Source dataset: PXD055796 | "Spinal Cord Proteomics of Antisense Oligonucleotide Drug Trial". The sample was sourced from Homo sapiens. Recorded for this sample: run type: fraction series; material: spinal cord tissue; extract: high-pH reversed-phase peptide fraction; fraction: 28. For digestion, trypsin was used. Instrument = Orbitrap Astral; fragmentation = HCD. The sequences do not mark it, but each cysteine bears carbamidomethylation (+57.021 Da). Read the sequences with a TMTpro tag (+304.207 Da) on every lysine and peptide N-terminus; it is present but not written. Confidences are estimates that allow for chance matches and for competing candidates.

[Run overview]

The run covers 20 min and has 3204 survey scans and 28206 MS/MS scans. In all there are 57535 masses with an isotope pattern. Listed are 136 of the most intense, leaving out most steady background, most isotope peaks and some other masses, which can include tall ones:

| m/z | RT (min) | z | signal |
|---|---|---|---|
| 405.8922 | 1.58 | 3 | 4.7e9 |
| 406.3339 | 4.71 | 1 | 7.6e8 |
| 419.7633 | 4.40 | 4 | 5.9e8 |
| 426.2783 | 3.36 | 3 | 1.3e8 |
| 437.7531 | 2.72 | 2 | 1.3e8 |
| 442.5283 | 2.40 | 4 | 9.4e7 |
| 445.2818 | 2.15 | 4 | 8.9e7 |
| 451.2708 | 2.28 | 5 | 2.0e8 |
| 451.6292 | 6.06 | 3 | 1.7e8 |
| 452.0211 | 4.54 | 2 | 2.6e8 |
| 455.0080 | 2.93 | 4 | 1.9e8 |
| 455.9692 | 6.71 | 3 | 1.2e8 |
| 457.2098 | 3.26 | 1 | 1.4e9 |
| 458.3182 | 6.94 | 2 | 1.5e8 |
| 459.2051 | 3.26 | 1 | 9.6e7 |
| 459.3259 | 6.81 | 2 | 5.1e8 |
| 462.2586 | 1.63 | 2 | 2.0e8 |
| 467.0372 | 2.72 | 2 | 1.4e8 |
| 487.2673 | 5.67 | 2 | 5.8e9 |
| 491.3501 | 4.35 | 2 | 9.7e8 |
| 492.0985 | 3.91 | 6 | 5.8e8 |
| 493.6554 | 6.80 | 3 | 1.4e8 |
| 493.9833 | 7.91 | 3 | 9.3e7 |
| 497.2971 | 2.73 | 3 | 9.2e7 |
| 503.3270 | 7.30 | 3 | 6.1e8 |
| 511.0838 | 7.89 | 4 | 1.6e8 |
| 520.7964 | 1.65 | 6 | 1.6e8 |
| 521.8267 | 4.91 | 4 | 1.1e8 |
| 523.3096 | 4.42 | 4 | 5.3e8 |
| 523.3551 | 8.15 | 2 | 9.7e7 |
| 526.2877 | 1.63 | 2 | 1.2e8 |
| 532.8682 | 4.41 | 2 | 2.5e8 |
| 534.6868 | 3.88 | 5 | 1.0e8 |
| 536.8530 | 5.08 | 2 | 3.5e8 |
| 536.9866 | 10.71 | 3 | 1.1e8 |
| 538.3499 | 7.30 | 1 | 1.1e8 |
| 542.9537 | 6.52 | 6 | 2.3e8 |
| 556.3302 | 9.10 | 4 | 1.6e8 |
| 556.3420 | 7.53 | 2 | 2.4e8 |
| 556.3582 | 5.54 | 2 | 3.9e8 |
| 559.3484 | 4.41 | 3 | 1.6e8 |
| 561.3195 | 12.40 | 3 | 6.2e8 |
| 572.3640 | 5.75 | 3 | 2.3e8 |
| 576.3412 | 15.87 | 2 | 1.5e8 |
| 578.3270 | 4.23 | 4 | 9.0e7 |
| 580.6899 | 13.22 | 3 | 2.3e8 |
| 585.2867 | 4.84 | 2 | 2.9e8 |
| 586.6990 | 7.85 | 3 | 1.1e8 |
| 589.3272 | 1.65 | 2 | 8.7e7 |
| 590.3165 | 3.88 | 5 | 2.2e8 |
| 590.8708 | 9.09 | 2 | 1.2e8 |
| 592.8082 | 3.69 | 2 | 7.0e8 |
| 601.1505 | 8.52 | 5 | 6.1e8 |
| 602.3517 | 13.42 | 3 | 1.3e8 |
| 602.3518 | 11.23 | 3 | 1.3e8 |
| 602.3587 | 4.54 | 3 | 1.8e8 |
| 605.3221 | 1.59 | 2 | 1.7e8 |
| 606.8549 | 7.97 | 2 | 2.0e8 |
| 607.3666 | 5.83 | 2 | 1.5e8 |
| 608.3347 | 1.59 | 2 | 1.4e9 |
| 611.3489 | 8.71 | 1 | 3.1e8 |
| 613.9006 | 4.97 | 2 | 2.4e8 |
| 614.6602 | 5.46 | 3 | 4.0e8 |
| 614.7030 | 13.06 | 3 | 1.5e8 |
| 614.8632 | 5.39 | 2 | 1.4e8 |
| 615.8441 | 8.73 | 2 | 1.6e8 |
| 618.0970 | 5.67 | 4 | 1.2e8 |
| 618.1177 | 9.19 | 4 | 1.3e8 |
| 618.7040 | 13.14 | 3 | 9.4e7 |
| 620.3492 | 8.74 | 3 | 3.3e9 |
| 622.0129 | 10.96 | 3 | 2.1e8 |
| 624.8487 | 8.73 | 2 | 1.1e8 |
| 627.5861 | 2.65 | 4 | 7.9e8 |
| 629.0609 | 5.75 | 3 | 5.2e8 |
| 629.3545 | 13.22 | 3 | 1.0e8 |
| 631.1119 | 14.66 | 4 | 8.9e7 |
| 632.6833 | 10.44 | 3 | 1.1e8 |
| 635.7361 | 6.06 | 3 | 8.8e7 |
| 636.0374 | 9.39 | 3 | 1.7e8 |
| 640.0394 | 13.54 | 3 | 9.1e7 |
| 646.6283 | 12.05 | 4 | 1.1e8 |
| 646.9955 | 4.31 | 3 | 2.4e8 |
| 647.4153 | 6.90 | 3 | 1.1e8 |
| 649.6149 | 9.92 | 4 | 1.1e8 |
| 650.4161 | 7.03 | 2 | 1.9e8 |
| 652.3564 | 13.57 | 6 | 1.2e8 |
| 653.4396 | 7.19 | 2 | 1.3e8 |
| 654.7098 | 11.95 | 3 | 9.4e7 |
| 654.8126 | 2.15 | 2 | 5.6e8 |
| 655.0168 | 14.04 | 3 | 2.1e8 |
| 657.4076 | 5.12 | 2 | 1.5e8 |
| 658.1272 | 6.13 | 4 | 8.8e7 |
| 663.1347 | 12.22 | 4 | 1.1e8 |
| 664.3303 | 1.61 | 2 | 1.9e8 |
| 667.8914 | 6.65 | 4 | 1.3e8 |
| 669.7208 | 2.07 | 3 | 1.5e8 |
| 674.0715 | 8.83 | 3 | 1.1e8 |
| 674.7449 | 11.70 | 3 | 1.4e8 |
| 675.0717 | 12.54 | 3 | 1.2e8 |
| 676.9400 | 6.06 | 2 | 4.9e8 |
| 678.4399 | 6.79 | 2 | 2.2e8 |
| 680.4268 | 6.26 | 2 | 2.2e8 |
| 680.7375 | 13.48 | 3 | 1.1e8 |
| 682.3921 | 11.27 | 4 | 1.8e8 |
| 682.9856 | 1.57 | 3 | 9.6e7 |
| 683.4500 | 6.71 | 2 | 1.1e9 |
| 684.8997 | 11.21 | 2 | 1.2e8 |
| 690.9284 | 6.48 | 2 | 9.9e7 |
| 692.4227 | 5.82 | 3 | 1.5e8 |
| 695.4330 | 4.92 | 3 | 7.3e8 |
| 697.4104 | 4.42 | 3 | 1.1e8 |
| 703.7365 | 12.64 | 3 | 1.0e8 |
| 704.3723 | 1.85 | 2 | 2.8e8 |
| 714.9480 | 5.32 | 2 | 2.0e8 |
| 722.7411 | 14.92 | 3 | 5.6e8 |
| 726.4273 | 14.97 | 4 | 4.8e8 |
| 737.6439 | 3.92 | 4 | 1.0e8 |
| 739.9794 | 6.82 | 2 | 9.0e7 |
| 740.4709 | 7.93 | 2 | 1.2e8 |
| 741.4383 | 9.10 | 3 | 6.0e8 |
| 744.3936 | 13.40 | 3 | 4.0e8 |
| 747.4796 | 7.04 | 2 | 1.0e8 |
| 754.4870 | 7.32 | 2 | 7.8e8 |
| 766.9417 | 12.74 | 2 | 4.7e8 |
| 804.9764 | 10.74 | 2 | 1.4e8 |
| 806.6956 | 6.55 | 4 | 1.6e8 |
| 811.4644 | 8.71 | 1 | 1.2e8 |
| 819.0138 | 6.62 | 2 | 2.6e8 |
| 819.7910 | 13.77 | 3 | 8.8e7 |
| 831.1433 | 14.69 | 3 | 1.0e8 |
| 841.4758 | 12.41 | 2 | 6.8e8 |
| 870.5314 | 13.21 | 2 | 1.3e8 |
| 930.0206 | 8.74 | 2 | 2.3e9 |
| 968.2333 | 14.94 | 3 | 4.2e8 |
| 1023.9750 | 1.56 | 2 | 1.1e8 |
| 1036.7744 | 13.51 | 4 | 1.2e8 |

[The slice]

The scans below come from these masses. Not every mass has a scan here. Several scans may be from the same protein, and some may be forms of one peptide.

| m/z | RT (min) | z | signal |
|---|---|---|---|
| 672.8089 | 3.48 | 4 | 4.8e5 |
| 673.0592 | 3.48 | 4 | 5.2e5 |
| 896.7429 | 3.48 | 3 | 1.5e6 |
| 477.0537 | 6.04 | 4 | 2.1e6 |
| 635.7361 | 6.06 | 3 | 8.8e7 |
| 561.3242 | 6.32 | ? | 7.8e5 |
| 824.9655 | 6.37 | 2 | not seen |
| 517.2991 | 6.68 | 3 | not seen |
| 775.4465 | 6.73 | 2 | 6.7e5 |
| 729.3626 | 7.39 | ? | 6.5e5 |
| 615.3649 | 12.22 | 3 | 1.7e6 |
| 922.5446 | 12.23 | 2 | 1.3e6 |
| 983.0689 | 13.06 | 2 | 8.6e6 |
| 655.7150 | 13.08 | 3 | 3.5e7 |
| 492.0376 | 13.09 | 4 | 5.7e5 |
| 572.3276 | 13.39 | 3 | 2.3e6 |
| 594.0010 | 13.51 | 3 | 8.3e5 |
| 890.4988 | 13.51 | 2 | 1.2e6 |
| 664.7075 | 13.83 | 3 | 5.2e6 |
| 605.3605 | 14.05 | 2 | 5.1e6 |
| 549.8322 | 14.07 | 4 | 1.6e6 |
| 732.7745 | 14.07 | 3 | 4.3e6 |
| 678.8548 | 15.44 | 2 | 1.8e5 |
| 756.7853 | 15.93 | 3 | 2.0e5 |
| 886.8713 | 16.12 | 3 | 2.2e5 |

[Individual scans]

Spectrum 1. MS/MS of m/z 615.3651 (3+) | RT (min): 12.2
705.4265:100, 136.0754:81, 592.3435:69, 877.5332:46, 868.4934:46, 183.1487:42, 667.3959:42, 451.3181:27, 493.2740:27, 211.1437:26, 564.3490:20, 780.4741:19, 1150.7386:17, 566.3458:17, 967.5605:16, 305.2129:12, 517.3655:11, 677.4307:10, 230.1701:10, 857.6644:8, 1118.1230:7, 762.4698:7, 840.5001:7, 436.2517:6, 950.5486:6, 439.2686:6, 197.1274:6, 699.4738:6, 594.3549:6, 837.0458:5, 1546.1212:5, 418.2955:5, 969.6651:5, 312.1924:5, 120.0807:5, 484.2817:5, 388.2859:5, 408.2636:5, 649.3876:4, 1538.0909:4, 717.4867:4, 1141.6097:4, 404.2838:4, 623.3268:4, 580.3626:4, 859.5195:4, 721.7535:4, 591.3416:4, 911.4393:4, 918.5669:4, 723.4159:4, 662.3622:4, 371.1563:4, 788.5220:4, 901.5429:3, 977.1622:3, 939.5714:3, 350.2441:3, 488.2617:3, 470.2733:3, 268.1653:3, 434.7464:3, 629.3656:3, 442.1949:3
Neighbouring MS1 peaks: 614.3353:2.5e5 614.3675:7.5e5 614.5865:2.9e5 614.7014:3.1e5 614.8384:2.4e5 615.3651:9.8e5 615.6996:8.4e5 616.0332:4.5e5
Explained peaks: y1 = 451.3181; y2 = 566.3458; y3 = 667.3959; y4 = 780.4741; y5 = 877.5332; y5++ = 439.2686; b1 = 436.2517; b2 = 493.2740; b3 = 592.3435; b4 = 705.4265; b5 = 868.4934; b6 = 967.5605; y3-H2O = 649.3876; y4-H2O = 762.4698; y5-H2O = 859.5195; a1 = 408.2636; a3 = 564.3490; a4 = 677.4307; a5 = 840.5001; internal PL-CO = 183.1487; internal VP = 197.1274; internal PL = 211.1437; internal PLT = 312.1924; Imm-Y = 136.0754; whole tag = 305.2129
ID: MGVIYVPLTDK (confidence 0.99)
Source protein: Protein-L-isoaspartate(D-aspartate) O-methyltransferase (PCMT1, P22061)

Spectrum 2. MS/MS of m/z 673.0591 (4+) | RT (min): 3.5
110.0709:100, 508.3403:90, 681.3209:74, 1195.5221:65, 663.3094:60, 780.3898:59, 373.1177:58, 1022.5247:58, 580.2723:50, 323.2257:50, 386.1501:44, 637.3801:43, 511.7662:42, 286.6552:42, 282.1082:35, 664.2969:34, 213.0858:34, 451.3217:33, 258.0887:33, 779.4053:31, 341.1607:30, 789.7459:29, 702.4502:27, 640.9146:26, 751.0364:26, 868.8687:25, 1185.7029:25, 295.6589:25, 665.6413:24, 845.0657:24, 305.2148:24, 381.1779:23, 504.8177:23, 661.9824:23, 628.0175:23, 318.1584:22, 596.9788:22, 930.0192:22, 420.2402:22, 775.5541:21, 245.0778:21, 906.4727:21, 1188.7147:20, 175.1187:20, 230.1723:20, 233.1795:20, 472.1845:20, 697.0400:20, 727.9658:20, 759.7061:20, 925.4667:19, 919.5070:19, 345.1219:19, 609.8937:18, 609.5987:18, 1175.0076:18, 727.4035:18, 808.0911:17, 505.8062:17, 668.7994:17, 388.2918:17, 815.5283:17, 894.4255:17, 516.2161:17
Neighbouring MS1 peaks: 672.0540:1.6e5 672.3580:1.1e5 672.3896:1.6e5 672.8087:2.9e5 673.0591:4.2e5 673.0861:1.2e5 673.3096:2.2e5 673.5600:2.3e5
Explained peaks: y1 = 451.3217; y2 = 508.3403; y3 = 637.3801; y5 = 925.4667; y6 = 1022.5247; y6++ = 511.7662; b1 = 420.2402; b2 = 580.2723; b3 = 681.3209; b4 = 780.3898; b5 = 894.4255; b8 = 1195.5221; b3-H2O = 663.3094; internal PDC = 373.1177; internal PCQ = 386.1501; internal PDCV = 472.1845; whole tag = 305.2148
ID: DCTVNGDEPDCVPCQEGK at M+1 (confidence 0.99)
Source protein: Tumor necrosis factor receptor superfamily member 6 (FAS, P25445)

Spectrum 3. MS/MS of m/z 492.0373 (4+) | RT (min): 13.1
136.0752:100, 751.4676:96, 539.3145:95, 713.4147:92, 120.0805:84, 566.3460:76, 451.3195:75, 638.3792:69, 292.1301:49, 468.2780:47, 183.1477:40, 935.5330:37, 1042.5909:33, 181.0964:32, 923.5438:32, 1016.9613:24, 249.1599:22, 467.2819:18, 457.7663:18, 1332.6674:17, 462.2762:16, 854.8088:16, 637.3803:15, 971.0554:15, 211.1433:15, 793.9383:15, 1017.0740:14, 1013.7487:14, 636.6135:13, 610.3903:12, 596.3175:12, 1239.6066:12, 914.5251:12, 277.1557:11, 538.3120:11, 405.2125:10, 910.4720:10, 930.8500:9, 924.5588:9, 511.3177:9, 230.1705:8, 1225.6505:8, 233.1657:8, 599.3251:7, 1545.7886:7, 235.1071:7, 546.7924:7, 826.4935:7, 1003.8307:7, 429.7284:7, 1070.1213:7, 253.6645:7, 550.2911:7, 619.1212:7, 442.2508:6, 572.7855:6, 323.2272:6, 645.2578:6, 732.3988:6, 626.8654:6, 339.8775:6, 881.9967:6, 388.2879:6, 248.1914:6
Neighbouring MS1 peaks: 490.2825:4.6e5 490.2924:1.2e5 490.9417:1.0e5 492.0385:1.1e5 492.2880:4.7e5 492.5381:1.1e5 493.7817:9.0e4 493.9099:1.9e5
Explained peaks: y1 = 451.3195; y2 = 566.3460; y3 = 713.4147; y4 = 826.4935; y5 = 923.5438; y5++ = 462.2762; b1 = 468.2780; b2 = 539.3145; b3 = 638.3792; b4 = 751.4676; b5 = 914.5251; b6 = 1042.5909; y7-NH3++ = 599.3251; a2 = 511.3177; a3 = 610.3903; internal PL-CO = 183.1477; internal PL = 211.1433; internal LY-CO = 249.1599; internal LY = 277.1557; internal YQ = 292.1301; internal LYQ = 405.2125; Imm-F = 120.0805; Imm-Y = 136.0752
ID: YAVLYQPLFDK (confidence 0.99)
Source protein: Nucleosome assembly protein 1-like 1 (NAP1L1, P55209)

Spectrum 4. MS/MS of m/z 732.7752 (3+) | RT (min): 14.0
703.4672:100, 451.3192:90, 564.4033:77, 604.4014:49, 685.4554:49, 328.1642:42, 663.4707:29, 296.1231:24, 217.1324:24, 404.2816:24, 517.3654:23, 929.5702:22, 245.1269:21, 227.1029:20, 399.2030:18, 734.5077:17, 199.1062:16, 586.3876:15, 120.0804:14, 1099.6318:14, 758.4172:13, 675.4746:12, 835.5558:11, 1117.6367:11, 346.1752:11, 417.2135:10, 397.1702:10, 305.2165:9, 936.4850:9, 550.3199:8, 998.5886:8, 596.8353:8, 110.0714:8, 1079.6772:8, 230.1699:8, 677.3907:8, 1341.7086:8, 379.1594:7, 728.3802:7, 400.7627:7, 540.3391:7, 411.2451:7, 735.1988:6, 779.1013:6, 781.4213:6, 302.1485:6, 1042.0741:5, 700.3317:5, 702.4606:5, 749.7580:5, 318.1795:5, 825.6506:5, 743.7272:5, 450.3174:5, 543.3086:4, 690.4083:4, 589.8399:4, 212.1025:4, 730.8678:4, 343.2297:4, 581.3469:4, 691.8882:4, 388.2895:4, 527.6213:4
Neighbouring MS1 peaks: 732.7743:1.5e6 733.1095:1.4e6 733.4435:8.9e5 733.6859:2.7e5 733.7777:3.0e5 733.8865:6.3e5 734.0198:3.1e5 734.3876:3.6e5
Explained peaks: y1 = 451.3192; y2 = 564.4033; y3 = 663.4707; y4 = 734.5077; y5 = 835.5558; y7 = 1079.6772; y7++ = 540.3391; b1 = 404.2816; b2 = 517.3654; b3 = 604.4014; b4 = 703.4672; b8 = 1117.6367; b3-H2O = 586.3876; b4-H2O = 685.4554; b7-H2O = 998.5886; b8-H2O = 1099.6318; a4 = 675.4746; internal TP = 199.1062; internal PF-CO = 217.1324; internal PE = 227.1029; internal PF = 245.1269; internal TPF-H2O = 328.1642; internal TPF = 346.1752; internal PFTA = 417.2135; Imm-F = 120.0804; whole tag = 305.2165
ID: VLSVPESTPFTAVLK (confidence 0.99)
Source protein: Ubiquitin-fold modifier 1 (UFM1, P61960)

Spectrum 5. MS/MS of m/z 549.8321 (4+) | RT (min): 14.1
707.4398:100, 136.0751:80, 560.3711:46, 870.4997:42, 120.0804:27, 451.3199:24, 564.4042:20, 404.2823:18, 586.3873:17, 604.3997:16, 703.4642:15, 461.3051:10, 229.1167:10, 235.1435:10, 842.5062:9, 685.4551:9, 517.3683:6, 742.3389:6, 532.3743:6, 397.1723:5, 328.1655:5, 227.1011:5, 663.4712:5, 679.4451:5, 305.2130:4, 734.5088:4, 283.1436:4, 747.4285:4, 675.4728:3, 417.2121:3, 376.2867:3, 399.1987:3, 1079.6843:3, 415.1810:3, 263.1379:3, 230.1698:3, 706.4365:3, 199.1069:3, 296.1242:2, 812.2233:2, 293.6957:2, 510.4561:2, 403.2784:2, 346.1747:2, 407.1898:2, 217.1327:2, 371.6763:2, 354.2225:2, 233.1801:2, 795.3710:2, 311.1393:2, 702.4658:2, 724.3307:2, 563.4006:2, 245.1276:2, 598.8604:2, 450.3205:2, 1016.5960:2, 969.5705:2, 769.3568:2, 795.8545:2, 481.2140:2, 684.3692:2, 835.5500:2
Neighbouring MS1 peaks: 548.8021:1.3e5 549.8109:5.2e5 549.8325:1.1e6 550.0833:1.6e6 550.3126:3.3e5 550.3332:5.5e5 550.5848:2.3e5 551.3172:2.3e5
The same neutral mass as scan 4, in a different charge state and at about the same time. Recurring here: scan 4's b3, b4, y1, y2, y3, y4, y5 and y7.
Explained peaks: y1 = 451.3199; y2 = 564.4042; y3 = 663.4712; y4 = 734.5088; y5 = 835.5500; y7 = 1079.6843; y11++ = 747.4285; b1 = 404.2823; b2 = 517.3683; b3 = 604.3997; b4 = 703.4642; b7 = 1016.5960; b3-H2O = 586.3873; b4-H2O = 685.4551; a1 = 376.2867; a4 = 675.4728; internal TPF-H2O = 328.1655; internal TPF = 346.1747; internal PEST = 415.1810; internal PFTA = 417.2121; Imm-F = 120.0804; whole tag = 305.2130
ID: VLSVPESTPFTAVLK (confidence 0.99)
Source protein: Ubiquitin-fold modifier 1 (UFM1, P61960)

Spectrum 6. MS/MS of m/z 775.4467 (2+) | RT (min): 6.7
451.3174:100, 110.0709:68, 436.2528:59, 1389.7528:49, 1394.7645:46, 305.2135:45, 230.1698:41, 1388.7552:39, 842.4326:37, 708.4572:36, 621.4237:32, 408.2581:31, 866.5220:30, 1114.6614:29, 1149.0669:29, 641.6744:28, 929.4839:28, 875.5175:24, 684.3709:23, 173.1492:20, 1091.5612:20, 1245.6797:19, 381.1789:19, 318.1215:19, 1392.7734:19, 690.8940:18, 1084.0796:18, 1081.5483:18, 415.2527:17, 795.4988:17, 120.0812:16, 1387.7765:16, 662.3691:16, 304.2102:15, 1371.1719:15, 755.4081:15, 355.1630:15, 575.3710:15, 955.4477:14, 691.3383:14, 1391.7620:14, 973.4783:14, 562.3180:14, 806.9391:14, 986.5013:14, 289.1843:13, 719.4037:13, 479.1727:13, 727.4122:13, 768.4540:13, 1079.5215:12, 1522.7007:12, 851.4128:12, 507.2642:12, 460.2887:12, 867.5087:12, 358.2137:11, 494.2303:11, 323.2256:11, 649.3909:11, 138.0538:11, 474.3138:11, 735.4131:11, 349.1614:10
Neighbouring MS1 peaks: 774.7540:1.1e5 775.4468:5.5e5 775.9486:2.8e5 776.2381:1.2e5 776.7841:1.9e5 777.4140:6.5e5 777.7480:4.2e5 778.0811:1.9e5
Explained peaks: y1 = 451.3174; y3 = 621.4237; y4 = 708.4572; y5 = 795.4988; y6 = 866.5220; y8 = 1114.6614; b1 = 436.2528; b3 = 684.3709; b4 = 755.4081; b5 = 842.4326; b6 = 929.4839; b7 = 986.5013; b8-H2O = 1081.5483; a1 = 408.2581; a4 = 727.4122; Imm-F = 120.0812; whole tag = 305.2135
ID: MFTASSGIK (confidence 0.99)
Source protein: Serine/threonine-protein kinase TBK1 (TBK1, Q9UHD2)

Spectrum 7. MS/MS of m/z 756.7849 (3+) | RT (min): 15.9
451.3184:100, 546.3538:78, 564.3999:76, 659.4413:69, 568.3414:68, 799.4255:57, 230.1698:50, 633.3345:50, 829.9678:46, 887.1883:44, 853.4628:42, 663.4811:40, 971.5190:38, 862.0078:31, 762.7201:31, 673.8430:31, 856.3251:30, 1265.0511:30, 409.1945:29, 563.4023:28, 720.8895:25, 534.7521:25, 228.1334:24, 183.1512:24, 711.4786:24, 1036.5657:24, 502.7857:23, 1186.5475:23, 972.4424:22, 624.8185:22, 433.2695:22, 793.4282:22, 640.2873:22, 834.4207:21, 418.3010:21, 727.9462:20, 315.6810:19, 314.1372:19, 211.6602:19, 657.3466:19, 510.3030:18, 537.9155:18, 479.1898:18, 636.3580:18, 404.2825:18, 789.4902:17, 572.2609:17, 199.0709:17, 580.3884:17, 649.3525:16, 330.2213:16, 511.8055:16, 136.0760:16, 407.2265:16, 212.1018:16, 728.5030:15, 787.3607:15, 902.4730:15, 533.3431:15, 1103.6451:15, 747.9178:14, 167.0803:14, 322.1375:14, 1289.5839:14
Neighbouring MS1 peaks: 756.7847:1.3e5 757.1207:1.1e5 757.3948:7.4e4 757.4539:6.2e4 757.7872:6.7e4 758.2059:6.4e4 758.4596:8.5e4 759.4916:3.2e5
Explained peaks: y1 = 451.3184; y2 = 564.3999; y3 = 663.4811; y12++ = 862.0078; b1 = 418.3010; b2 = 546.3538; b3 = 659.4413; b4-NH3 = 789.4902
ID: IQLFDTQDLINVLK (confidence 0.90)
Source protein: FAST kinase domain-containing protein 5, mitochondrial (FASTKD5, Q7L8L6)

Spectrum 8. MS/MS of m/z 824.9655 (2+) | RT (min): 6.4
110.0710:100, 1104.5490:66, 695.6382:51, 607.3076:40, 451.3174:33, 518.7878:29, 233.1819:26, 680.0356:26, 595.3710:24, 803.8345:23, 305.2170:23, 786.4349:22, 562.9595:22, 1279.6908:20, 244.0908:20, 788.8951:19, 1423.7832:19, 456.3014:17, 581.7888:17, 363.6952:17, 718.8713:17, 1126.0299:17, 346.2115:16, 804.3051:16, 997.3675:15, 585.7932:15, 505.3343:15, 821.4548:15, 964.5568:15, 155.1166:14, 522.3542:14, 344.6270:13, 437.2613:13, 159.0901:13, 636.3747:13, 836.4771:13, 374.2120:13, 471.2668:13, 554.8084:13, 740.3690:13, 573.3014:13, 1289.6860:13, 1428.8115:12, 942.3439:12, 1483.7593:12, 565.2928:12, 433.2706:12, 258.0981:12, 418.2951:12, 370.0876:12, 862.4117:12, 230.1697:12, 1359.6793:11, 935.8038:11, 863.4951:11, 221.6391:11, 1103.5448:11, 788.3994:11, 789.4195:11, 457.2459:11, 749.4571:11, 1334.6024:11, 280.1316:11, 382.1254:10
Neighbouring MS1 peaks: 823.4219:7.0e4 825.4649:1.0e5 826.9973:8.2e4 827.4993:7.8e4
Explained peaks: y1 = 451.3174; y4 = 786.4349; b1 = 418.2951; b2 = 505.3343; b3 = 636.3747; b4 = 749.4571; b5 = 863.4951; b6 = 964.5568; y5-CH4SO = 836.4771; y8-H2O++ = 607.3076; whole tag = 305.2170
ID: LSMINTM(+15.99)SK (confidence 0.90)
Source protein: Endophilin-A1 (SH3GL2, Q99962)

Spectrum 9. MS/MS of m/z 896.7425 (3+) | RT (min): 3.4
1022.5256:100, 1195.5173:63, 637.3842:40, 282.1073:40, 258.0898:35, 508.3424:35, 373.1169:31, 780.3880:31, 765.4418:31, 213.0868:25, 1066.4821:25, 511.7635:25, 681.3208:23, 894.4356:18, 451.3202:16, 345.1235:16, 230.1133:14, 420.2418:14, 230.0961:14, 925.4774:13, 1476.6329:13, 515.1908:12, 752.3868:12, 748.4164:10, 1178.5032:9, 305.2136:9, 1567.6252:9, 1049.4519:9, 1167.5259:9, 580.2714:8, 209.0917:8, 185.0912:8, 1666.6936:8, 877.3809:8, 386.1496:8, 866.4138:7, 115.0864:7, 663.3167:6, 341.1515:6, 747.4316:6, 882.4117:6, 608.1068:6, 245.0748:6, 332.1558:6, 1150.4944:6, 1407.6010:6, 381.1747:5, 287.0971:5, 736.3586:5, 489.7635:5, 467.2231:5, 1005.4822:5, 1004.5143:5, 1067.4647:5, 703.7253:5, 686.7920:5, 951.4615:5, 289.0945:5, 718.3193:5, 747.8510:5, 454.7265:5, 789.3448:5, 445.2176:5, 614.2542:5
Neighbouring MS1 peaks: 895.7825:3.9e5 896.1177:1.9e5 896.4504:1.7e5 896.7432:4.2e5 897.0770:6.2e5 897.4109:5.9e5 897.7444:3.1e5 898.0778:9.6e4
Explained peaks: y1 = 451.3202; y2 = 508.3424; y3 = 637.3842; y4 = 765.4418; y5 = 925.4774; y6 = 1022.5256; y6++ = 511.7635; b1 = 420.2418; b2 = 580.2714; b3 = 681.3208; b4 = 780.3880; b5 = 894.4356; b6 = 951.4615; b7 = 1066.4821; b8 = 1195.5173; b10 = 1407.6010; b11 = 1567.6252; b12 = 1666.6936; y4-H2O = 747.4316; y4-NH3 = 748.4164; y5-NH3++ = 454.7265; y6-H2O = 1004.5143; b3-H2O = 663.3167; b7-NH3 = 1049.4519; b8-NH3 = 1178.5032; a8 = 1167.5259; internal PD-CO = 185.0912; internal PD = 213.0868; internal PC-CO = 230.0961; internal DE = 245.0748; internal PC = 258.0898; internal NGD = 287.0971; internal CQ = 289.0945; internal PDC = 373.1169; internal PCQ = 386.1496; internal PCQE = 515.1908; whole tag = 305.2136
ID: DCTVNGDEPDCVPCQEGK (confidence 0.99)
Source protein: Tumor necrosis factor receptor superfamily member 6 (FAS, P25445)

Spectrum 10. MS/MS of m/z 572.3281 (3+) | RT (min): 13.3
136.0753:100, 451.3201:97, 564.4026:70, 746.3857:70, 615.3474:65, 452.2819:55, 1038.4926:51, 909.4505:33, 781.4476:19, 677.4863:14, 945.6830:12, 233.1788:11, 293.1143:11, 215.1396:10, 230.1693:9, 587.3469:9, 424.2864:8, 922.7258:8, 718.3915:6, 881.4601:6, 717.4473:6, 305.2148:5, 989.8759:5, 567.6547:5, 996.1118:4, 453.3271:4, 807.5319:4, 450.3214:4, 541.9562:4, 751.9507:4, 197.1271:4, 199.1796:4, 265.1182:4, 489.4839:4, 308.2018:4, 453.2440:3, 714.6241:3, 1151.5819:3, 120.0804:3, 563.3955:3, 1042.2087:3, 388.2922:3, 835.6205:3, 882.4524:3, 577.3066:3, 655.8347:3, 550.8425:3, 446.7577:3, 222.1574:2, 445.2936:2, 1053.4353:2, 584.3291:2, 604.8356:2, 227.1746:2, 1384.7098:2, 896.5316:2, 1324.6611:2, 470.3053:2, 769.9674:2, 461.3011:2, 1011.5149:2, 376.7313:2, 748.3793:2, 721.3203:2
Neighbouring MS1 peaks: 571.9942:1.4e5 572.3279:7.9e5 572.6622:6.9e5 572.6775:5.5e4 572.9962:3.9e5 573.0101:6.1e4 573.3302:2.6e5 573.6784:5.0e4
Explained peaks: y1 = 451.3201; y2 = 564.4026; y3 = 677.4863; b1 = 452.2819; b2 = 615.3474; b3 = 746.3857; b4 = 909.4505; b5 = 1038.4926; b6 = 1151.5819; a1 = 424.2864; a2 = 587.3469; a3 = 718.3915; a4 = 881.4601; internal IL-CO = 199.1796; internal IL = 227.1746; internal YE-CO = 265.1182; internal YE = 293.1143; Imm-F = 120.0804; Imm-Y = 136.0753; whole tag = 305.2148
ID: FYMYEILK (confidence 0.50); else FYMYELLK (confidence 0.50)
Source protein: Casein kinase II subunit alpha (CSNK2A1, P68400) (or a close relative)

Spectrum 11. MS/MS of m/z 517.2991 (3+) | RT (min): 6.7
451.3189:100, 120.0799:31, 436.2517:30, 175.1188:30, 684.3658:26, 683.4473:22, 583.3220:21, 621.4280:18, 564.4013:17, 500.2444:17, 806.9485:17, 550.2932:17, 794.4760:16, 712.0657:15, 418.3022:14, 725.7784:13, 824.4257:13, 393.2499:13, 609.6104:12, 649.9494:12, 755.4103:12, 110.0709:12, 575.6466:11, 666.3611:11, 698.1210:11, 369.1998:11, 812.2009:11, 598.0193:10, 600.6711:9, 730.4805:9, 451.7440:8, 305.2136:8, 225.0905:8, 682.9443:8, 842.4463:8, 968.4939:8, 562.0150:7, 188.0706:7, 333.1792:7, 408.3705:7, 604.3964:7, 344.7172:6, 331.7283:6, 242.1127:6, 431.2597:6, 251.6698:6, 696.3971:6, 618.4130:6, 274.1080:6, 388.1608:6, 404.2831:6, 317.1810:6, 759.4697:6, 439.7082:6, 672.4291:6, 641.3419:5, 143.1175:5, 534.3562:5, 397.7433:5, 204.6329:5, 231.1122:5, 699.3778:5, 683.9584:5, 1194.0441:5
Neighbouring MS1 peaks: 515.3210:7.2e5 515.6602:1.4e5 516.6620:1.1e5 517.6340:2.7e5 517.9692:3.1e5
The same neutral mass as scan 6, at another charge and at about the same time. The peaks in common include that scan's b1, b3, b4, b5, y1 and y3.
Explained peaks: y1 = 451.3189; y2 = 564.4013; y3 = 621.4280; b1 = 436.2517; b2 = 583.3220; b3 = 684.3658; b4 = 755.4103; b5 = 842.4463; y3-NH3 = 604.3964; b3-H2O = 666.3611; b5-H2O = 824.4257; b7-H2O = 968.4939; Imm-F = 120.0799; whole tag = 305.2136
ID: MFTASSGIK (confidence 0.99)
Source protein: Serine/threonine-protein kinase TBK1 (TBK1, Q9UHD2)

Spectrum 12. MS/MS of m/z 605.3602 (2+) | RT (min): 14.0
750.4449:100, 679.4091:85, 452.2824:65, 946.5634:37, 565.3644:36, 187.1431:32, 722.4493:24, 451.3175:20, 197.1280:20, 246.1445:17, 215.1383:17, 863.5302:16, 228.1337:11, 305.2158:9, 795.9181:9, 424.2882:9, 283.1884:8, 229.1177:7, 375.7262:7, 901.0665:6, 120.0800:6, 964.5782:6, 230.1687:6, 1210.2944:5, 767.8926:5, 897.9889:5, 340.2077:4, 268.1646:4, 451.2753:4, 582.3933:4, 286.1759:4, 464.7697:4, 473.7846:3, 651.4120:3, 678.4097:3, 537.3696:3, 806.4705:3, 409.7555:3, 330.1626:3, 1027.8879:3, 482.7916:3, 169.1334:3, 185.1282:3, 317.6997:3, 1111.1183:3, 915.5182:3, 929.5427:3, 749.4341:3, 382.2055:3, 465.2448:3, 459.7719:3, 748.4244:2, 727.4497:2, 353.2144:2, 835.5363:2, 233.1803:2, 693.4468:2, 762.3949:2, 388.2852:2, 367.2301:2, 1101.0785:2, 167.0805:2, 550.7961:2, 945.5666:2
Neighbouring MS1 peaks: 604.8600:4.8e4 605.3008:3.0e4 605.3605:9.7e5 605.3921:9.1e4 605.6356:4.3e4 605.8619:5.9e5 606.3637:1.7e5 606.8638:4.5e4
Explained peaks: y2 = 246.1445; b1 = 452.2824; b2 = 565.3644; b3 = 679.4091; b4 = 750.4449; b5 = 863.5302; b6 = 964.5782; y2-H2O = 228.1337; y2-NH3 = 229.1177; y3-NH3 = 330.1626; b6-H2O = 946.5634; a1 = 424.2882; a2 = 537.3696; a3 = 651.4120; a4 = 722.4493; a5 = 835.5363; internal AL = 185.1282; internal LT-CO = 187.1431; internal LT-H2O = 197.1280; internal LT = 215.1383; internal ALT-H2O = 268.1646; internal ALT = 286.1759; Imm-F = 120.0800; whole tag = 305.2158
ID: FLNALTLN (confidence 0.99)
Source protein: 3-hydroxyisobutyryl-CoA hydrolase, mitochondrial (HIBCH, Q6NVY1)

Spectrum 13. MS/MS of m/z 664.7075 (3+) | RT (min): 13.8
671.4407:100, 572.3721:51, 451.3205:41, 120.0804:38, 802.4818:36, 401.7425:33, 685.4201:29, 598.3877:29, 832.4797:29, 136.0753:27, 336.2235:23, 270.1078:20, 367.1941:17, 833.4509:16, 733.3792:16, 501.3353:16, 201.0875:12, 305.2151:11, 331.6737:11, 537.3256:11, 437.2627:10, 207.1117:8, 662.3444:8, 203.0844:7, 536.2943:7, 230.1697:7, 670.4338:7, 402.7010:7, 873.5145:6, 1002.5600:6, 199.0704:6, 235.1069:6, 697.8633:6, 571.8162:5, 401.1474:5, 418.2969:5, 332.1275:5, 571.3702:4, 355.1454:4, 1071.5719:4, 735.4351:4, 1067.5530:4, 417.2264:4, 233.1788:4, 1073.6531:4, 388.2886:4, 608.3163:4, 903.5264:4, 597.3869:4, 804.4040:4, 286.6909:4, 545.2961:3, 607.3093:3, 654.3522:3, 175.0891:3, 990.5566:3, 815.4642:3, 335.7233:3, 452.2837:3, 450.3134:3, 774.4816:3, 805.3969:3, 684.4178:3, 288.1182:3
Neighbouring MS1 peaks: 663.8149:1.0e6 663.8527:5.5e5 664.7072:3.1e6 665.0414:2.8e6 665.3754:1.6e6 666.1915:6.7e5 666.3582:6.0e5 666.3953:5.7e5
Explained peaks: y1 = 451.3205; y2 = 598.3877; y3 = 685.4201; y5 = 903.5264; y6 = 990.5566; b2 = 501.3353; b3 = 572.3721; b4 = 671.4407; b5 = 802.4818; b6 = 873.5145; b7 = 1002.5600; y4-NH3 = 815.4642; b8-H2O = 1071.5719; a5 = 774.4816; internal MA-CO = 175.0891; internal AE = 201.0875; internal MA = 203.0844; internal FS-CO = 207.1117; internal FS = 235.1069; internal AES-H2O = 270.1078; internal AES = 288.1182; internal MAE = 332.1275; Imm-F = 120.0804; whole tag = 305.2151
ID: PVAVMAESAFSFK (confidence 0.99)
Source protein: COP9 signalosome complex subunit 8 (COPS8, Q99627)

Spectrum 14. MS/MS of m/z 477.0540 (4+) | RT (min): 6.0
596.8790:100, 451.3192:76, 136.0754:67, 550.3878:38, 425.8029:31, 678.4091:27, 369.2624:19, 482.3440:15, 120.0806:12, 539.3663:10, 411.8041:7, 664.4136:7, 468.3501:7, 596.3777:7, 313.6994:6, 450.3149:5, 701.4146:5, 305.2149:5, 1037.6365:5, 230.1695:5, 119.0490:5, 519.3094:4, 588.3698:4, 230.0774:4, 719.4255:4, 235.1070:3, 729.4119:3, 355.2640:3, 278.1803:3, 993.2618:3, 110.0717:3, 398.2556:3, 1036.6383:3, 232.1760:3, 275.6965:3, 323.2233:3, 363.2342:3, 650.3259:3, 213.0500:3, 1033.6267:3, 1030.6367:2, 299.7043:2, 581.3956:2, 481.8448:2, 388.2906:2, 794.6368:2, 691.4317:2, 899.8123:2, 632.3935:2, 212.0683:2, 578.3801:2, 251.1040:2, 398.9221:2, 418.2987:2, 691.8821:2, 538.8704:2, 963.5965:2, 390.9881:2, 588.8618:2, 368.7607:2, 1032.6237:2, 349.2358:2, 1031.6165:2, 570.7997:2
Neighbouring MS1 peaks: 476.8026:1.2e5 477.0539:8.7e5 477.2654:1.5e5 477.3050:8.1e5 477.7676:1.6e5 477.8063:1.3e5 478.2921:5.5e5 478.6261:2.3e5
Explained peaks: y1 = 451.3192; y2 = 550.3878; y2++ = 275.6965; b1++ = 369.2624; b2++ = 425.8029; b3++ = 482.3440; b4++ = 539.3663; b5++ = 596.8790; b6++ = 678.4091; b5-NH3++ = 588.3698; b7-NH3++ = 719.4255; internal ND = 230.0774; Imm-Y = 136.0754; whole tag = 305.2149
ID: KLINDYVK (confidence 0.99)
Source protein: Alpha-1-antichymotrypsin (SERPINA3, P01011)

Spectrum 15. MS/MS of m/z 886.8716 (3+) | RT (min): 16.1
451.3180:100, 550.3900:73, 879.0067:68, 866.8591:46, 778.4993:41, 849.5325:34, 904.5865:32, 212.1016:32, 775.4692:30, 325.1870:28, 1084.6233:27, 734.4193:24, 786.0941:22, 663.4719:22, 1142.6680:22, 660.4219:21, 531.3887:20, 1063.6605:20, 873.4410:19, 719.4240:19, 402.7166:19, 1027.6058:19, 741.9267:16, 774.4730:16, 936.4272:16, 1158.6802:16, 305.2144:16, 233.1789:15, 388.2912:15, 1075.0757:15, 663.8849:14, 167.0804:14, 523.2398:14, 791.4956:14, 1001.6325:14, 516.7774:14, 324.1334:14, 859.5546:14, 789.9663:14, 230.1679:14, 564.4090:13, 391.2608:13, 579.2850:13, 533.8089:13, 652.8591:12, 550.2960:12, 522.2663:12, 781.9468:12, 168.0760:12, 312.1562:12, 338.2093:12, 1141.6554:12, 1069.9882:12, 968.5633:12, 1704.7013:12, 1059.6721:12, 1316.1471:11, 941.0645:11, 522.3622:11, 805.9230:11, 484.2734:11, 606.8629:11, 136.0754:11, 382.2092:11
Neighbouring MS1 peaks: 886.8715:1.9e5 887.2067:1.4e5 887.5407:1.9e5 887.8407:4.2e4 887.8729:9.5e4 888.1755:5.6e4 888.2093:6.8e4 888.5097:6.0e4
Explained peaks: y1 = 451.3180; y2 = 550.3900; y3 = 663.4719; y4 = 778.4993; y5 = 849.5325; y7 = 1063.6605; b2 = 531.3887; b3 = 660.4219; b4 = 774.4730; b8 = 1158.6802; b11++ = 741.9267; b15++ = 941.0645; b6-NH3 = 1027.6058; b7-NH3 = 1084.6233; b8-NH3 = 1141.6554; b12-NH3++ = 789.9663; internal GGP = 212.1016; internal PNI = 325.1870; internal GPNI = 382.2092; whole tag = 305.2144
ID: ILENLR(+0.98)GGPNIITLADIVK (confidence 0.45); else ILEN(+0.98)LRGGPNIITLADIVK (confidence 0.20)
Source protein: Casein kinase II subunit alpha (CSNK2A1, P68400) (or a close relative), if the peptide is right

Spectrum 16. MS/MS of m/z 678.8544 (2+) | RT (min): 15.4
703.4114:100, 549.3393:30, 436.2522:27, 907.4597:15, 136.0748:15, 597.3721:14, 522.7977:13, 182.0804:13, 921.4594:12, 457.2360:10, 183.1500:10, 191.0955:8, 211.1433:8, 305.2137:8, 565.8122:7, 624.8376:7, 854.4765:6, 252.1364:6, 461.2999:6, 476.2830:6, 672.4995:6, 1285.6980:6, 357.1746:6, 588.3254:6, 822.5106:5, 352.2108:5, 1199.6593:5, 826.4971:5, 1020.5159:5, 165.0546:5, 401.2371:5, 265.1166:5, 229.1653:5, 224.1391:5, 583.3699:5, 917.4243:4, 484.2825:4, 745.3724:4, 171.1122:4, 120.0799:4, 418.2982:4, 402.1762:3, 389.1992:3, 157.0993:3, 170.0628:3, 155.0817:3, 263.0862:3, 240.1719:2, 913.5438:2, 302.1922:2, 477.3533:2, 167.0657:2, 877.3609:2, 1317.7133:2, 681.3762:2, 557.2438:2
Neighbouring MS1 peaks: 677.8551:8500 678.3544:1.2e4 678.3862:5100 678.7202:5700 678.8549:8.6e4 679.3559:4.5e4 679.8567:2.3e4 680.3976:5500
Explained peaks: y1 = 182.0804; y4 = 557.2438; y8 = 921.4594; b1 = 436.2522; b2 = 549.3393; b4 = 703.4114; b6 = 913.5438; internal PG = 155.0817; internal LP-CO = 183.1500; internal LP = 211.1433; internal MM = 263.0862; Imm-Y = 136.0748; whole tag = 305.2137
ID: MLPGPLMMY (confidence 0.99)
Source protein: Rho GTPase-activating protein 26 (ARHGAP26, Q9UNA1)

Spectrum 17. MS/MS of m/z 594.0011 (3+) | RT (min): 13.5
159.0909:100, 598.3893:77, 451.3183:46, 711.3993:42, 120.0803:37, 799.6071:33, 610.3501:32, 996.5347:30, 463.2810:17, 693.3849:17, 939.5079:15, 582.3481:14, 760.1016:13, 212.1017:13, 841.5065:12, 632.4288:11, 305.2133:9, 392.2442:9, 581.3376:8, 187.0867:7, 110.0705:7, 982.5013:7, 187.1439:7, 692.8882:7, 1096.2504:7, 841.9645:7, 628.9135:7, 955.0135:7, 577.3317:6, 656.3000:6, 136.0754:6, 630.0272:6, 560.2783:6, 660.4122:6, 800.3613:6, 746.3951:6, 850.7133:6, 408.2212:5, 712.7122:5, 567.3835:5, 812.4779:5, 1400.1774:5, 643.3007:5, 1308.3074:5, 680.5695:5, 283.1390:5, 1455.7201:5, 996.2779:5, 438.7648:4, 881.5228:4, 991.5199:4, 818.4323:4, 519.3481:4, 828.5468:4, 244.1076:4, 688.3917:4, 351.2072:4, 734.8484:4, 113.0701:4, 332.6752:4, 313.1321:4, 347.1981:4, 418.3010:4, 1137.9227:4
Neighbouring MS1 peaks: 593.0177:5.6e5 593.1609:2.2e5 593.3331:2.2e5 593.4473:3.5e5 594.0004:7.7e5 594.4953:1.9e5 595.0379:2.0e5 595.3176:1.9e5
Explained peaks: y1 = 451.3183; y2 = 598.3893; b1 = 392.2442; b2 = 463.2810; b3 = 610.3501; b4 = 711.3993; b6 = 939.5079; b7 = 996.5347; b4-H2O = 693.3849; a3 = 582.3481; internal GW = 244.1076; Imm-F = 120.0803; Imm-W = 159.0909; whole tag = 305.2133
ID: SAFTLDGWFK (confidence 0.99)
Source protein: Malonate--CoA ligase ACSF3, mitochondrial (ACSF3, Q4G176)

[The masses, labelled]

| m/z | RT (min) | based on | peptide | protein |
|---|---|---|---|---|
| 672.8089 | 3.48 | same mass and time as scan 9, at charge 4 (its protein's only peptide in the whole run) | DCTVNGDEPDCVPCQEGK | FAS (rests on one peptide) |
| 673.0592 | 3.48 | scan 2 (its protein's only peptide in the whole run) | DCTVNGDEPDCVPCQEGK at M+1 | FAS (rests on one peptide) |
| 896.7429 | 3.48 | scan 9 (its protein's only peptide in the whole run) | DCTVNGDEPDCVPCQEGK | FAS (rests on one peptide) |
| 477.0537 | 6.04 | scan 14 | KLINDYVK | SERPINA3 |
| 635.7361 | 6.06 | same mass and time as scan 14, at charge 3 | KLINDYVK | SERPINA3 |
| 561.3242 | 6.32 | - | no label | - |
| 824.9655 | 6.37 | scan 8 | LSMINTM(+15.99)SK | SH3GL2 |
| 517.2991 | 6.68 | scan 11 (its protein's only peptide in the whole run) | MFTASSGIK | TBK1 (rests on one peptide) |
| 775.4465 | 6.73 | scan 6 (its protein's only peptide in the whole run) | MFTASSGIK | TBK1 (rests on one peptide) |
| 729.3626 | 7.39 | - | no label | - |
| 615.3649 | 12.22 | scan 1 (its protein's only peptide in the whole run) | MGVIYVPLTDK | PCMT1 (rests on one peptide) |
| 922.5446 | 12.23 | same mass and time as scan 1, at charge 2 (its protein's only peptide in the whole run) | MGVIYVPLTDK | PCMT1 (rests on one peptide) |
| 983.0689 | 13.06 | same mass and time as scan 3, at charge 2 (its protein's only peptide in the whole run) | YAVLYQPLFDK | NAP1L1 (rests on one peptide) |
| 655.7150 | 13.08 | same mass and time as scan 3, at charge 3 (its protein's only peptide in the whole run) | YAVLYQPLFDK | NAP1L1 (rests on one peptide) |
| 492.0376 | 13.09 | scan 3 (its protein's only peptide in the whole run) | YAVLYQPLFDK | NAP1L1 (rests on one peptide) |
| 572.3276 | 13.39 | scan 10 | FYMYEILK (I or L uncertain) | CSNK2A1 (or a close relative) |
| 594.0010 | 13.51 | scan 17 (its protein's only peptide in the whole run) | SAFTLDGWFK | ACSF3 (rests on one peptide) |
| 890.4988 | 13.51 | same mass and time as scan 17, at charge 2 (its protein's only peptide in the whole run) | SAFTLDGWFK | ACSF3 (rests on one peptide) |
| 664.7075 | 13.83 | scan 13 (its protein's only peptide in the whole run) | PVAVMAESAFSFK | COPS8 (rests on one peptide) |
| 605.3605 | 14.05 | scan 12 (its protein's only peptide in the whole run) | FLNALTLN | HIBCH (rests on one peptide) |
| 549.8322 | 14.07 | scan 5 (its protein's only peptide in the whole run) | VLSVPESTPFTAVLK | UFM1 (rests on one peptide) |
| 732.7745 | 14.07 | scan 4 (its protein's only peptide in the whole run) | VLSVPESTPFTAVLK | UFM1 (rests on one peptide) |
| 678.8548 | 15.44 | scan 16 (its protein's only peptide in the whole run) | MLPGPLMMY | ARHGAP26 (rests on one peptide) |
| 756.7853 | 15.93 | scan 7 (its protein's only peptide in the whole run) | IQLFDTQDLINVLK | FASTKD5 (rests on one peptide) |
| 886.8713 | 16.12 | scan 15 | ILENLR(+0.98)GGPNIITLADIVK (only a guess) | CSNK2A1 (or a close relative), if the peptide is right |